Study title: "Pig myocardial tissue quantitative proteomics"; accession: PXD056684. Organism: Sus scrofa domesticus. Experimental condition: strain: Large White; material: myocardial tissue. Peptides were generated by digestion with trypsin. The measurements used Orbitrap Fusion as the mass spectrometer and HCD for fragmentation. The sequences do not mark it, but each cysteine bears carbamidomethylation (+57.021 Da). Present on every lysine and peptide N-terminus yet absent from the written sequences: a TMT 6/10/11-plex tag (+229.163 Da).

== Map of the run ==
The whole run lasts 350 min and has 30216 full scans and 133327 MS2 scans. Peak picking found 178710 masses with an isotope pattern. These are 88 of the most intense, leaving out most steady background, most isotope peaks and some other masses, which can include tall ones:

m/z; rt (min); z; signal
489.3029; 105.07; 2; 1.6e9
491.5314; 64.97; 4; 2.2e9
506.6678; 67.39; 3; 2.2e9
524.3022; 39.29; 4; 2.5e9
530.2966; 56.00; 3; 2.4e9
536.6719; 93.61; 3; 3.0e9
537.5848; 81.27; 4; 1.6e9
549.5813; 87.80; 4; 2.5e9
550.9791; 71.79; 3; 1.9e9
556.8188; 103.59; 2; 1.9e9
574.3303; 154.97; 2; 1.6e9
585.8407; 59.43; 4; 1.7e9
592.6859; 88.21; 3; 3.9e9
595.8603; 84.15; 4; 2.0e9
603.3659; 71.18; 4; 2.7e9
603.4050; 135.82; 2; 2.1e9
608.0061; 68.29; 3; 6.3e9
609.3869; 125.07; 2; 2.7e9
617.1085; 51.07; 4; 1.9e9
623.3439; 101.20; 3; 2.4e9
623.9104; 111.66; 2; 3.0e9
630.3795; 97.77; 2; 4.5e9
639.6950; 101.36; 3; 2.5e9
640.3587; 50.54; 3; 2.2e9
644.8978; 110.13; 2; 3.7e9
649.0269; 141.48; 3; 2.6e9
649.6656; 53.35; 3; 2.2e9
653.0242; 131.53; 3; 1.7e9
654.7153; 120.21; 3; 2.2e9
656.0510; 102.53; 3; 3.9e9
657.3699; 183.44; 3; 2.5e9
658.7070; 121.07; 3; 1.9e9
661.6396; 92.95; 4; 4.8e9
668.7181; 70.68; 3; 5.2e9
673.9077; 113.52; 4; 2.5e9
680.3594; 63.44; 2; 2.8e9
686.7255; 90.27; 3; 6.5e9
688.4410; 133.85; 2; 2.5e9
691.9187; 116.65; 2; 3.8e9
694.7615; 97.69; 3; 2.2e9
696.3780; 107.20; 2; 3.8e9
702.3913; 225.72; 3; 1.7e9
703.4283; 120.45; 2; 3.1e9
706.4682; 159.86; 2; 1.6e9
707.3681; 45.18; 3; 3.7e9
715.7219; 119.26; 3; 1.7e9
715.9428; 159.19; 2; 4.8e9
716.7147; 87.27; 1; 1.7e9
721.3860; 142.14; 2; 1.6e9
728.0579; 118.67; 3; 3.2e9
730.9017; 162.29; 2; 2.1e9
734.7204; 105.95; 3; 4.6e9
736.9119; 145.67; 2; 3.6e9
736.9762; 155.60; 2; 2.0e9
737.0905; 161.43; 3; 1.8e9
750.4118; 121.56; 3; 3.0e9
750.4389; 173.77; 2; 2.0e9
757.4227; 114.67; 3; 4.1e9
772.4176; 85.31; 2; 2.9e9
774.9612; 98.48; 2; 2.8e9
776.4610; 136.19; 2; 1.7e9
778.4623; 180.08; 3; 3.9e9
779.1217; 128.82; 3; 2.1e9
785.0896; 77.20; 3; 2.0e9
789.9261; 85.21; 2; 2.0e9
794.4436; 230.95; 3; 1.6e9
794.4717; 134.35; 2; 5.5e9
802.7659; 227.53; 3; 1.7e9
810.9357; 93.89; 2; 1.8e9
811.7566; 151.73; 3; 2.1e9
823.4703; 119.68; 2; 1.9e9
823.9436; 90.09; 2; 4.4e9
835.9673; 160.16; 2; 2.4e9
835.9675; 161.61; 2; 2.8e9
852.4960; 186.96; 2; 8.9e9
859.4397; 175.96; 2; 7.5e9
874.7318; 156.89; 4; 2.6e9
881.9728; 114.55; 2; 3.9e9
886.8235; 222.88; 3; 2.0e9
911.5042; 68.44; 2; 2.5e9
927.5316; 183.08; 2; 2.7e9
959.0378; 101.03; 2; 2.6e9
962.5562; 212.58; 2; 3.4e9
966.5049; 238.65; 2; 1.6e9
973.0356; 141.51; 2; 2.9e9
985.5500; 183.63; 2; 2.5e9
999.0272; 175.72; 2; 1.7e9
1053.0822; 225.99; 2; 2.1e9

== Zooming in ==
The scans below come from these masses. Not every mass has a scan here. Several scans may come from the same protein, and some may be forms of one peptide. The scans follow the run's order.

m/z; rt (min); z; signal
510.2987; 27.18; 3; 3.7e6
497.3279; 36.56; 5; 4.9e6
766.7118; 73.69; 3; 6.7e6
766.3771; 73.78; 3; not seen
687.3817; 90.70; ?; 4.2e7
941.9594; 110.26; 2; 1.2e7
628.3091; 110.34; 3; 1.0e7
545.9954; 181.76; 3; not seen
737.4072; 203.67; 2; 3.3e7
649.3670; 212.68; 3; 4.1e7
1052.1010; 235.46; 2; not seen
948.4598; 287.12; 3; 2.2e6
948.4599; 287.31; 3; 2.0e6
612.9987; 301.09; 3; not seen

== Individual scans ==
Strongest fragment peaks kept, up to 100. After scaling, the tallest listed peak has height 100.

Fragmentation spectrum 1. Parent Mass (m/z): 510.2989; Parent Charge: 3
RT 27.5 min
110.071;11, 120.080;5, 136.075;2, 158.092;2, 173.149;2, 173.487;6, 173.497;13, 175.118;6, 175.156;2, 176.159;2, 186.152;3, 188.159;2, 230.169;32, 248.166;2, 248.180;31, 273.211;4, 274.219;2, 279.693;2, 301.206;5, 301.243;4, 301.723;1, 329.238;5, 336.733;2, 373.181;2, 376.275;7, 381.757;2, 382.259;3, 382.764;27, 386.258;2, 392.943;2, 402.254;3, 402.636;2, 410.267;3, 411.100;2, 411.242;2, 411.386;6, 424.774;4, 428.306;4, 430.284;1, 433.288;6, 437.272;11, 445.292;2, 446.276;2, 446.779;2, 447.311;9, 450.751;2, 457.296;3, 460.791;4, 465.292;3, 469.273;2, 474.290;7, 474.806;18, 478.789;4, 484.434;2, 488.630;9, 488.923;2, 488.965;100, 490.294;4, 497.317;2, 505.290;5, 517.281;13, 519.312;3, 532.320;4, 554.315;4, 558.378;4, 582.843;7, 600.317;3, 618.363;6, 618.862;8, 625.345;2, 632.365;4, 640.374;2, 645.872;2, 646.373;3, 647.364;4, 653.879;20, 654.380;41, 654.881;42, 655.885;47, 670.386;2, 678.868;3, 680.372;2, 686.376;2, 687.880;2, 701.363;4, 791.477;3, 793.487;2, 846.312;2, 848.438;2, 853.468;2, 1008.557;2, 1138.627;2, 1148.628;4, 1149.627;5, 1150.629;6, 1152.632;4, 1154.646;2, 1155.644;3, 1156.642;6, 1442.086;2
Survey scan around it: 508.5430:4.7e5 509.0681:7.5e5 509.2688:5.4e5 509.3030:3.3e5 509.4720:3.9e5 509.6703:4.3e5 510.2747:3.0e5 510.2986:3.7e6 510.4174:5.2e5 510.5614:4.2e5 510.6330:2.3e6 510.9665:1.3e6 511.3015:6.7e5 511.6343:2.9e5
Fragment matches: no ion series assigned
Leading candidate: none found

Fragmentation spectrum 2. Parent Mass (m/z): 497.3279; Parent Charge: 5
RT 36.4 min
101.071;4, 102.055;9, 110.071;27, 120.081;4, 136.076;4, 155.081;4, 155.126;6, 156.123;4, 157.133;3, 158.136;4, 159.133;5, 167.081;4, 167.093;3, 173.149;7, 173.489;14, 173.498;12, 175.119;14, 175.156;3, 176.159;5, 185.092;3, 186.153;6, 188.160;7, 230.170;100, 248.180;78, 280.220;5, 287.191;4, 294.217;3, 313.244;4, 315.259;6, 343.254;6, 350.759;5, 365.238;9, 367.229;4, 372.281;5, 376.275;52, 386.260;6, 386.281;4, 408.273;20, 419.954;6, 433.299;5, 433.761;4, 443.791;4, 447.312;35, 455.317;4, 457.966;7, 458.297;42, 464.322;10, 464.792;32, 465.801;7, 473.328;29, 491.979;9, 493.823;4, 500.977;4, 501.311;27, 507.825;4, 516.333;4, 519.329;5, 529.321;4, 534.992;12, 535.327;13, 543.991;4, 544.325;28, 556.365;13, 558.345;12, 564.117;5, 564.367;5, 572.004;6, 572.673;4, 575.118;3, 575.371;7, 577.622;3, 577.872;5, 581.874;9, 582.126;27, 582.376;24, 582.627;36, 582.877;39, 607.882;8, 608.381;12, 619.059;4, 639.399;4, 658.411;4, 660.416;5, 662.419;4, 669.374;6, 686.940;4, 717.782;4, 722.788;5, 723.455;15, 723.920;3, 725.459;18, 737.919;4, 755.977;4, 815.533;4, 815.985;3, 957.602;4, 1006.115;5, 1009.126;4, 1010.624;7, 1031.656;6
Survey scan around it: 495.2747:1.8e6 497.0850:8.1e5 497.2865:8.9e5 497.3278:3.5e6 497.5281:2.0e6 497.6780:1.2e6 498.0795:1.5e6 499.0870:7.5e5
Fragment matches: {"376.275": "y1 +K", "473.328": "y2 +P", "464.322": "y4^2+ +PK", "556.365": "y6^2+ +PS", "343.254": "b1 +I", "350.759": "b2^2+ +K", "815.533": "b3 +D", "408.273": "b3^2+", "443.791": "b4^2+ +A", "507.825": "b5^2+ +Q", "457.966": "b6^3+ +K", "519.329": "b8^3+ +PS", "455.317": "y2-18", "315.259": "a1", "101.071": "Q immonium", "230.170": "cleaved tag"}
Leading candidate: IKDAQKPSPKPK [good]
Source protein: Triadin (TRDN, A0A4X1TLS9)

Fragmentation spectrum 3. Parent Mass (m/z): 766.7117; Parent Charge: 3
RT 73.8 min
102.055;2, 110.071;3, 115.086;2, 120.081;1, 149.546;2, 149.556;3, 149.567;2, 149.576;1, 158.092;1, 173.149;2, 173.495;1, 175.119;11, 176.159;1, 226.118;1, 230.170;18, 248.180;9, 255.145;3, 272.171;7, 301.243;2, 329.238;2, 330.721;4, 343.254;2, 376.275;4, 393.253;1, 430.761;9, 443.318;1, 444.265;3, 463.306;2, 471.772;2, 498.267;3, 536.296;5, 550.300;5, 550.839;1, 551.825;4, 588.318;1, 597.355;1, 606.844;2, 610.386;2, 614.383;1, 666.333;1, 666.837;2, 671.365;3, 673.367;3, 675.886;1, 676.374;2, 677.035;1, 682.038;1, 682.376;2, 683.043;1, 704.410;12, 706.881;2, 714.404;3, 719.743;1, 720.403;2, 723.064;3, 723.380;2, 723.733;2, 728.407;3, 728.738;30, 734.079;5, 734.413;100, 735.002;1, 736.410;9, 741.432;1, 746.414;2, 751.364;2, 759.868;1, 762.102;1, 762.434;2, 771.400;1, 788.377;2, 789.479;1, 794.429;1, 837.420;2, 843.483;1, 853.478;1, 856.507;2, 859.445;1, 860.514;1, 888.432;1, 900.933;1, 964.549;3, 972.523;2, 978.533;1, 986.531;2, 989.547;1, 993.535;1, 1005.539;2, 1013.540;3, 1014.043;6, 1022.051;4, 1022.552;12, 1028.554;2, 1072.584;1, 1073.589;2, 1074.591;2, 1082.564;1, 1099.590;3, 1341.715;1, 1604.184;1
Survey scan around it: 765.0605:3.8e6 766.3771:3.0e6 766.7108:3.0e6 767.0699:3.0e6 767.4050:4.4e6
Fragment matches: {"175.119": "y1 +R", "272.171": "y2 +P", "498.267": "y4 +PE", "723.380": "y6 +PQ", "837.420": "y8 +GG", "471.772": "b5^2+", "536.296": "b6^2+ +E", "666.333": "b8^2+ +ME", "158.092": "y1-17", "255.145": "y2-17", "610.386": "b3-17", "102.055": "E immonium", "230.170": "cleaved tag", "666.837": "b8^2+ isotope"}
Leading candidate: RLQWEEMEEGGPQPEPR with an M+1 precursor [good]
Source protein: EF-hand domain family member D1 (EFHD1, A0A8D1AMW9)

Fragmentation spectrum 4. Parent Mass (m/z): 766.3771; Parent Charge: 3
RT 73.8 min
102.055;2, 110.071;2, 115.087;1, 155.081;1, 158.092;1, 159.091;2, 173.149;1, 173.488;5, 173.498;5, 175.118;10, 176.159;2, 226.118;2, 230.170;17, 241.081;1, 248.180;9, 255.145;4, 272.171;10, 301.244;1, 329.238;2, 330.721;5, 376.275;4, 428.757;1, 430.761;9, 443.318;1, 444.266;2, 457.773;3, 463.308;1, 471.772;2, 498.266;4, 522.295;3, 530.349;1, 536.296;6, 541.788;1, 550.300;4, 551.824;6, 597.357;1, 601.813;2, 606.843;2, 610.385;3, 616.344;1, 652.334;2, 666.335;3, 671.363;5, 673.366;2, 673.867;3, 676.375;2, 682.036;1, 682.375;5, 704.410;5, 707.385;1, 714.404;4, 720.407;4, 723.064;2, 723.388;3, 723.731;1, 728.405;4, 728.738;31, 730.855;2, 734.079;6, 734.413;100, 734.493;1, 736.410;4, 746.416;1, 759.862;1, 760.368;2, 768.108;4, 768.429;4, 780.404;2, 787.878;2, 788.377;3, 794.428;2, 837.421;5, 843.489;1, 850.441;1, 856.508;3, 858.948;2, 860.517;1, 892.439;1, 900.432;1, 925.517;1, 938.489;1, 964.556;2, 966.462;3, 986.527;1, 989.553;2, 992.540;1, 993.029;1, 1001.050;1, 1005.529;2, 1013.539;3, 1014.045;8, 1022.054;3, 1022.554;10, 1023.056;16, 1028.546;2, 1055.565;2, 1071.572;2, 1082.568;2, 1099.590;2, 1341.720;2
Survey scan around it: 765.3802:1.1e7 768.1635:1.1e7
Fragment matches: {"175.118": "y1 +R", "272.171": "y2 +P", "498.266": "y4 +PE", "780.404": "y7 +GPQ", "837.421": "y8 +G", "966.462": "y9 +E", "471.772": "b5^2+", "1071.572": "b6 +E", "536.296": "b6^2+", "601.813": "b7^2+ +M", "666.335": "b8^2+ +E", "730.855": "b9^2+ +E", "787.878": "b11^2+ +GG", "900.432": "b13^2+ +PQ", "158.092": "y1-17", "255.145": "y2-17", "610.385": "b3-17", "925.517": "b5-17", "760.368": "prec-18^3+", "102.055": "E immonium", "159.091": "W immonium", "230.170": "cleaved tag", "788.377": "b11^2+ isotope"}
Leading candidate: RLQWEEMEEGGPQPEPR [firm]
Source protein: EF-hand domain family member D1 (EFHD1, A0A8D1AMW9)

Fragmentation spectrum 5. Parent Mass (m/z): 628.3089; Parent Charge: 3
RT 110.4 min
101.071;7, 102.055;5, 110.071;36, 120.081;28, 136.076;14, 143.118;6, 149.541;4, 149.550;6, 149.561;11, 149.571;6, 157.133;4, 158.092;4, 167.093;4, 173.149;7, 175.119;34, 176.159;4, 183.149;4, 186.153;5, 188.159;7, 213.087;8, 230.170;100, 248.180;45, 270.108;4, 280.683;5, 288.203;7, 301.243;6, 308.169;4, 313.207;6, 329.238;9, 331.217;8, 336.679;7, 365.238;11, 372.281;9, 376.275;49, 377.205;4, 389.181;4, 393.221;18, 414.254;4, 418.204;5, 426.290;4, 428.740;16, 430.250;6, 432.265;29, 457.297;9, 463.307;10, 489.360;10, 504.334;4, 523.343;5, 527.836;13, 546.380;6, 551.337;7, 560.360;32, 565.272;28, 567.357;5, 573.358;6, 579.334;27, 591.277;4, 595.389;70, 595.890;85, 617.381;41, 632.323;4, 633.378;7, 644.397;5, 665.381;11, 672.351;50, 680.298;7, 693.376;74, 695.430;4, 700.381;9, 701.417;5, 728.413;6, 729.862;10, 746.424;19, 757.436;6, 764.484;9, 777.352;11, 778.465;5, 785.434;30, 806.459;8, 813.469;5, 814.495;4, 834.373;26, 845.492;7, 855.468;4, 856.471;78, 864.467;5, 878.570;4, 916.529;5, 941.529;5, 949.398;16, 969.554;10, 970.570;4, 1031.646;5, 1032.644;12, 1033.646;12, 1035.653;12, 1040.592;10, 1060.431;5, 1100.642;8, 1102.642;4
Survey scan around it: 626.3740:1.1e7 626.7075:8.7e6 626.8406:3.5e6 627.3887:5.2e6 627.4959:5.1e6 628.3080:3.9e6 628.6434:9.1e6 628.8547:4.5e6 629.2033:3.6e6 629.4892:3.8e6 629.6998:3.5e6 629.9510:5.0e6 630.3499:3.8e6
Fragment matches: {"175.119": "y1 +R", "418.204": "y3 +QD", "565.272": "y4 +F", "680.298": "y5 +D", "777.352": "y6 +P", "389.181": "y6^2+", "834.373": "y7 +G", "949.398": "y8 +D", "331.217": "b1 +T", "432.265": "b2 +T", "579.334": "b3 +F", "693.376": "b4 +N", "806.459": "b5 +I", "158.092": "y1-17", "1060.431": "y9-17", "414.254": "b2-18", "551.337": "a3", "665.381": "a4", "778.465": "a5", "270.108": "int. DGP", "101.071": "Q immonium", "120.081": "F immonium", "230.170": "cleaved tag"}
Leading candidate: TTFNIQDGPDFQDR [firm]
Source protein: Thioredoxin, mitochondrial (A0A480X966)

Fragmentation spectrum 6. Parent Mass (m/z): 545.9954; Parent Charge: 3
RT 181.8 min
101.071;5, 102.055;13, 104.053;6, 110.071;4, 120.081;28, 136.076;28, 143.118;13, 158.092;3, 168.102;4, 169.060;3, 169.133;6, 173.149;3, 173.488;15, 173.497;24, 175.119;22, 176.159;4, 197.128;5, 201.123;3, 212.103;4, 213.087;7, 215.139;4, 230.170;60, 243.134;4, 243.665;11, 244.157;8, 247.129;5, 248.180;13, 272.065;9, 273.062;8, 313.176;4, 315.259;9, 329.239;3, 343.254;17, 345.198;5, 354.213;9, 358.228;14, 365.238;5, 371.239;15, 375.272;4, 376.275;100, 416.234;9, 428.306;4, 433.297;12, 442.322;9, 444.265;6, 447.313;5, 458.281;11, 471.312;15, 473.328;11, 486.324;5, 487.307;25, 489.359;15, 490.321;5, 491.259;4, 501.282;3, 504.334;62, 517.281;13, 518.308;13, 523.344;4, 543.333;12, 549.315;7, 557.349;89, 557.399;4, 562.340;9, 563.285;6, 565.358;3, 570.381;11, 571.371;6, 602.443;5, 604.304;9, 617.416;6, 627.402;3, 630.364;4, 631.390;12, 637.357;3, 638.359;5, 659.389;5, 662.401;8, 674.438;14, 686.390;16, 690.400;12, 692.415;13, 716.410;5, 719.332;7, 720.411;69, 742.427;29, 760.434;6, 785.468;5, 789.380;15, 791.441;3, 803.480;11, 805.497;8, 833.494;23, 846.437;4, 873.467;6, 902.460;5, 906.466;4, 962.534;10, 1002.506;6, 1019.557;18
Fragment matches: {"376.275": "y1 +K", "504.334": "y2 +Q", "617.416": "y3 +I", "674.438": "y4 +G", "803.480": "y5 +E", "343.254": "b1 +L", "442.322": "b2 +V", "557.349": "b3 +D", "720.411": "b4 +Y", "833.494": "b5 +L", "962.534": "b6 +E", "1019.557": "b7 +G", "486.324": "y2-18", "487.307": "y2-17", "244.157": "y2-17^2+", "785.468": "y5-18", "638.359": "y9-18^2+", "315.259": "a1", "692.415": "a4", "805.497": "a5", "215.139": "int. LE-28", "243.134": "int. LE", "101.071": "Q immonium", "102.055": "E immonium", "136.076": "Y immonium", "230.170": "cleaved tag"}
Leading candidate: LVDYLEGIQK [firm]
Source protein: Cytochrome c oxidase assembly factor 7 (COA7, A0A8D0P592)

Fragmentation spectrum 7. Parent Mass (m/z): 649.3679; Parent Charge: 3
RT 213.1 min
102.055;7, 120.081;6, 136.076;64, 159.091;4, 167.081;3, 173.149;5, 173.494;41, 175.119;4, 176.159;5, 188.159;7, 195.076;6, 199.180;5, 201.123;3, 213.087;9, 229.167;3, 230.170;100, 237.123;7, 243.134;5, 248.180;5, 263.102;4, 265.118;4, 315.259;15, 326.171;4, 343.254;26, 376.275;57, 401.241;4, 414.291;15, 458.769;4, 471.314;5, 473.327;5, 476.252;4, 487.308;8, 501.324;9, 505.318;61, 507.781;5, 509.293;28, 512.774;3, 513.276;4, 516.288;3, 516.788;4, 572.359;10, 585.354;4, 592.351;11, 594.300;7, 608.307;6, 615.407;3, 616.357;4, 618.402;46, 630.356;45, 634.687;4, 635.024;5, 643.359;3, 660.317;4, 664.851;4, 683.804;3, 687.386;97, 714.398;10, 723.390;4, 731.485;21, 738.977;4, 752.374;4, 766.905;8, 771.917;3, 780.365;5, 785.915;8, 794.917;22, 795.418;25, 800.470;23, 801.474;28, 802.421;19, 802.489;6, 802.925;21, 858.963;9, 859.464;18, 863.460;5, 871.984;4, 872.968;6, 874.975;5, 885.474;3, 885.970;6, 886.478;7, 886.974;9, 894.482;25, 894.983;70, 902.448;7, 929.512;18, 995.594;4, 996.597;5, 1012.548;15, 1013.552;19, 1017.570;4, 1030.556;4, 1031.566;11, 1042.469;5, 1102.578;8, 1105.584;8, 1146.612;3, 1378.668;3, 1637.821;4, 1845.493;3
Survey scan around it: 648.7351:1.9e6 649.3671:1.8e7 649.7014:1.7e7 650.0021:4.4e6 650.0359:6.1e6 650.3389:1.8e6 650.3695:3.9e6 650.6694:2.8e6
Fragment matches: {"376.275": "y1 +K", "458.769": "y7^2+", "1017.570": "y8 +T", "509.293": "y8^2+", "1146.612": "y9 +E", "630.356": "y10^2+ +L", "687.386": "b4", "800.470": "b5 +L", "929.512": "b6 +E", "1030.556": "b7 +T", "1012.548": "b7-18", "572.359": "a3", "643.359": "prec-18^3+", "102.055": "E immonium", "230.170": "cleaved tag", "1013.552": "b7-18 isotope"}
Leading candidate: EIQSLETSEGPLGK [fair]
Source protein: Transmembrane protein 108 (A0A4X1TTX0), if the peptide is right

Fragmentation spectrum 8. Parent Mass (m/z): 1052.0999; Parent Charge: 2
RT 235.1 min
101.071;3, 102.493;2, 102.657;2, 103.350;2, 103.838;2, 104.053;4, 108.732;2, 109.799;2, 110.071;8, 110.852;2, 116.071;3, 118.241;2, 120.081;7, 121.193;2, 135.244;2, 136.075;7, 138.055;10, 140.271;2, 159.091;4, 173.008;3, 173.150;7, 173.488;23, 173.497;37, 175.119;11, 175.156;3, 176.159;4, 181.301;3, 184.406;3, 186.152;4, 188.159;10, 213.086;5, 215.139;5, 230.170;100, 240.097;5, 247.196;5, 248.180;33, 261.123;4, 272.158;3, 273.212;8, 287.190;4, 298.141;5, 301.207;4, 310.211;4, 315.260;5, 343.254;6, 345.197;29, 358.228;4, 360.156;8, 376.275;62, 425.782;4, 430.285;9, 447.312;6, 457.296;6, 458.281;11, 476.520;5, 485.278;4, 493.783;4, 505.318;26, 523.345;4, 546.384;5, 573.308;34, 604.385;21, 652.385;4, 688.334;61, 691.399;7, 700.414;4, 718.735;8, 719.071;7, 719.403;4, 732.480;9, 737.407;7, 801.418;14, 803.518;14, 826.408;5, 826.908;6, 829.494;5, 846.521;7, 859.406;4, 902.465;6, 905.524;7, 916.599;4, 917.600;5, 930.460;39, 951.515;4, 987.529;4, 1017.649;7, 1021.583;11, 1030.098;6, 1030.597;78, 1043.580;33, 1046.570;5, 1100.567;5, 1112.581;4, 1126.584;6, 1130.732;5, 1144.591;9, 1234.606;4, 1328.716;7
Fragment matches: no ion series assigned
Leading candidate: unidentified

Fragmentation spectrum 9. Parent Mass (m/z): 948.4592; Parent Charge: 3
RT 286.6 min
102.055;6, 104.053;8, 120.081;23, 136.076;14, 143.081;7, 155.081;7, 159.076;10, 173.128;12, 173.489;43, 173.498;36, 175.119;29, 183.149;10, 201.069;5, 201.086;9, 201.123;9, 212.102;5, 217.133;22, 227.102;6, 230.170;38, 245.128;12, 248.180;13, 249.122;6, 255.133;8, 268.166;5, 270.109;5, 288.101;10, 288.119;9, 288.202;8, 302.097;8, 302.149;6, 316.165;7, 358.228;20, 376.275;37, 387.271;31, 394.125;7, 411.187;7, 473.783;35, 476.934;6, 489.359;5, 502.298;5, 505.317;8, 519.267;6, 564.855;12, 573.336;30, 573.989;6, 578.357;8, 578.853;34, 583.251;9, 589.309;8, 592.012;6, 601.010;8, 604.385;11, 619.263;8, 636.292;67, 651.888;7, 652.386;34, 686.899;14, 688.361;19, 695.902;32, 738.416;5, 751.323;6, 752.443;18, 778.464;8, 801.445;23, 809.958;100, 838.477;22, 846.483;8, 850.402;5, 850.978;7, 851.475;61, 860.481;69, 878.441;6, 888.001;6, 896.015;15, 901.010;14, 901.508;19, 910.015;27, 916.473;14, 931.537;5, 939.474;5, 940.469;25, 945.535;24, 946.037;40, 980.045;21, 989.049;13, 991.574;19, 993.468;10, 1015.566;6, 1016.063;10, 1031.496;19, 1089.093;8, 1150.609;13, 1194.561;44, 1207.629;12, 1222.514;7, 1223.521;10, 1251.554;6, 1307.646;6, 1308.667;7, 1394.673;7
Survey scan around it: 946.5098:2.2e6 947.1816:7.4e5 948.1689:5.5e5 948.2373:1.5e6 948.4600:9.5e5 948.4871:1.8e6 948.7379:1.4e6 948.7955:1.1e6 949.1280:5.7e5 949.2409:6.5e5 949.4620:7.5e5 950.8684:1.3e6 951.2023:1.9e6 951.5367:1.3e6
Fragment matches: {"175.119": "y1 +R", "636.292": "y5", "751.323": "y6 +D", "583.251": "y10^2+", "1222.514": "y11 +G", "358.228": "b1 +Q", "738.416": "b4 +PPW", "940.469": "b6 +SD", "1150.609": "b8 +PL", "1207.629": "b9 +G", "619.263": "y5-17", "102.055": "E immonium", "120.081": "F immonium", "230.170": "cleaved tag", "1223.521": "y11 isotope"}
Leading candidate: QPPWSDPLGPFAVGGEDLDPFGCR [good]
Source protein: Proteasome inhibitor PI31 subunit (A0A480YW84)
Probably mixed in: TEEKPIFSLDTVASAESMSIYDDIDADVLR, 4+, precursor 947.99. Ions: y2 288.202, y3 387.271, y4 502.298, y5 573.336, y6 688.361, y7 801.445, y8 916.473, y9 1031.496, y10 1194.561, y11 1307.646, y12 1394.673

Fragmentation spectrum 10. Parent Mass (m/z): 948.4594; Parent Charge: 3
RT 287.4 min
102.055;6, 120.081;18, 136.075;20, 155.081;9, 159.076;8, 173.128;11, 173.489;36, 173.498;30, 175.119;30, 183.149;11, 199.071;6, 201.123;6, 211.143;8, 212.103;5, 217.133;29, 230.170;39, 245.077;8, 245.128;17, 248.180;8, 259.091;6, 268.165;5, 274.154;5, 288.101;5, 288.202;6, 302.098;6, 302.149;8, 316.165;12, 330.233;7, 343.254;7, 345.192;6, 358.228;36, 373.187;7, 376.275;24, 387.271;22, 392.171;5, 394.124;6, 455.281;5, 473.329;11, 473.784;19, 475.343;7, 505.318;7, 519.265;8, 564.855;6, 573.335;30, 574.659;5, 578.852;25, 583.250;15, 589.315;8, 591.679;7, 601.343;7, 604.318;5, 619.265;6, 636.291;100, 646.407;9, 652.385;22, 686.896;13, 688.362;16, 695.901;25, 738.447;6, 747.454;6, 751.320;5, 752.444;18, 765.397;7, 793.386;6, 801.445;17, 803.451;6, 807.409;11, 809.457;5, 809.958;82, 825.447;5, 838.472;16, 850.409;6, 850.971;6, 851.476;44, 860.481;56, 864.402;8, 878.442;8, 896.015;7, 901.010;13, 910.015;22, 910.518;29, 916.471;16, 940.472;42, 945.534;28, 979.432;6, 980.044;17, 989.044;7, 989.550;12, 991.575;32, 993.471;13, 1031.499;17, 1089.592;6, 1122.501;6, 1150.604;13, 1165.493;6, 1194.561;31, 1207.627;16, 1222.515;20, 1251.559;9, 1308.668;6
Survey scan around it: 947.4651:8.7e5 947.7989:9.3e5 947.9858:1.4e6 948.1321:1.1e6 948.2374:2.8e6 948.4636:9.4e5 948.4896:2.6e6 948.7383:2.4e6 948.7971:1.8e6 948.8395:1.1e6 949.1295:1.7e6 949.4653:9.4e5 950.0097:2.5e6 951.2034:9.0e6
The same precursor as scan 9. The peaks in common include that scan's b6, b8, b9, y1, y5, y6, y10^2+ and y11.
Fragment matches: {"175.119": "y1 +R", "392.171": "y3 +GC", "636.291": "y5 +PF", "751.320": "y6 +D", "864.402": "y7 +L", "979.432": "y8 +D", "1165.493": "y10 +GE", "583.250": "y10^2+", "1222.515": "y11 +G", "358.228": "b1 +Q", "455.281": "b2 +P", "825.447": "b5 +PWS", "940.472": "b6 +D", "1150.604": "b8 +PL", "1207.627": "b9 +G", "619.265": "y5-17", "330.233": "a1", "268.165": "int. PLG", "302.098": "int. GED", "302.149": "int. GPF", "316.165": "int. PFA", "373.187": "int. GPFA", "102.055": "E immonium", "120.081": "F immonium", "230.170": "cleaved tag"}
Leading candidate: QPPWSDPLGPFAVGGEDLDPFGCR [firm]
Source protein: Proteasome inhibitor PI31 subunit (A0A480YW84)
Probably mixed in: FVESDADEELLFNIPFTGNVK, 3+, precursor 948.17. Ions: y1 376.275, y2 475.343, y4 646.407, y5 747.454, b5 807.409, b6 878.442, y7 991.575, b7 993.471, b9 1251.559

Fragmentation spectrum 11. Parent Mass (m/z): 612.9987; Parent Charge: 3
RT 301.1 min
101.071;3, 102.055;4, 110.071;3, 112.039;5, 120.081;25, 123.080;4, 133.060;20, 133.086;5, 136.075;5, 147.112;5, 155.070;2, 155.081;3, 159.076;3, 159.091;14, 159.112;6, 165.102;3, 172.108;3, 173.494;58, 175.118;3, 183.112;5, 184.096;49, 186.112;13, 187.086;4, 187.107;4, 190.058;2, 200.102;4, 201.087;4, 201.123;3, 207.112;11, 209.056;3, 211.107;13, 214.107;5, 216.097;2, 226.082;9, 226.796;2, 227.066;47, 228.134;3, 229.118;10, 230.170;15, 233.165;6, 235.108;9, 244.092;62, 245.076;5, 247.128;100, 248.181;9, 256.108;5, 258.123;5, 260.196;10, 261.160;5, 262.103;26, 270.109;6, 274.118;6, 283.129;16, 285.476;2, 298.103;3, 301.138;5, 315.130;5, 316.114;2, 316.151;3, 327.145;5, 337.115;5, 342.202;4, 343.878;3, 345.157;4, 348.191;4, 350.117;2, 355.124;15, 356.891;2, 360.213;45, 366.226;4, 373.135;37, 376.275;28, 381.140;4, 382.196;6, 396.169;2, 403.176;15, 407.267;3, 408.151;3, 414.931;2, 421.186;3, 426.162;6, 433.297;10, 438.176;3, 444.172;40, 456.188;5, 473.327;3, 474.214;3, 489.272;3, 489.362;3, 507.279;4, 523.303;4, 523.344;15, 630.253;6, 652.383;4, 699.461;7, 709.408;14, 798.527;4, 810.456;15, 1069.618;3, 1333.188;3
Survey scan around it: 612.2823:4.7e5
Fragment matches: no ion series assigned
Leading candidate: no peptide assigned

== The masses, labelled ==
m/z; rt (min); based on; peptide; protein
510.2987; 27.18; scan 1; not assigned; -
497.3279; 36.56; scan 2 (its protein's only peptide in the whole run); IKDAQKPSPKPK; TRDN (rests on one peptide)
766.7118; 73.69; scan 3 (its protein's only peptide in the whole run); RLQWEEMEEGGPQPEPR with an M+1 precursor; EFHD1 (rests on one peptide)
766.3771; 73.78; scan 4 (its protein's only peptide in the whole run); RLQWEEMEEGGPQPEPR; EFHD1 (rests on one peptide)
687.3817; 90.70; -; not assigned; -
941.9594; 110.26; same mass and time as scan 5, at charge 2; TTFNIQDGPDFQDR; Thioredoxin, mitochondrial (A0A480X966)
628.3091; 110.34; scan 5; TTFNIQDGPDFQDR; Thioredoxin, mitochondrial (A0A480X966)
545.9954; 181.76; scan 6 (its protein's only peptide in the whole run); LVDYLEGIQK; COA7 (rests on one peptide)
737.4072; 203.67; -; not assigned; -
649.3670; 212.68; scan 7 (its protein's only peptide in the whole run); EIQSLETSEGPLGK (uncertain); Transmembrane protein 108 (A0A4X1TTX0), if the peptide is right (rests on one peptide)
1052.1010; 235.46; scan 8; not assigned; -
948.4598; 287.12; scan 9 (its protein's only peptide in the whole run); QPPWSDPLGPFAVGGEDLDPFGCR; Proteasome inhibitor PI31 subunit (A0A480YW84) (rests on one peptide)
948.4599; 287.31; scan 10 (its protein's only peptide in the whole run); QPPWSDPLGPFAVGGEDLDPFGCR; Proteasome inhibitor PI31 subunit (A0A480YW84) (rests on one peptide)
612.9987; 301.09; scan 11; not assigned; -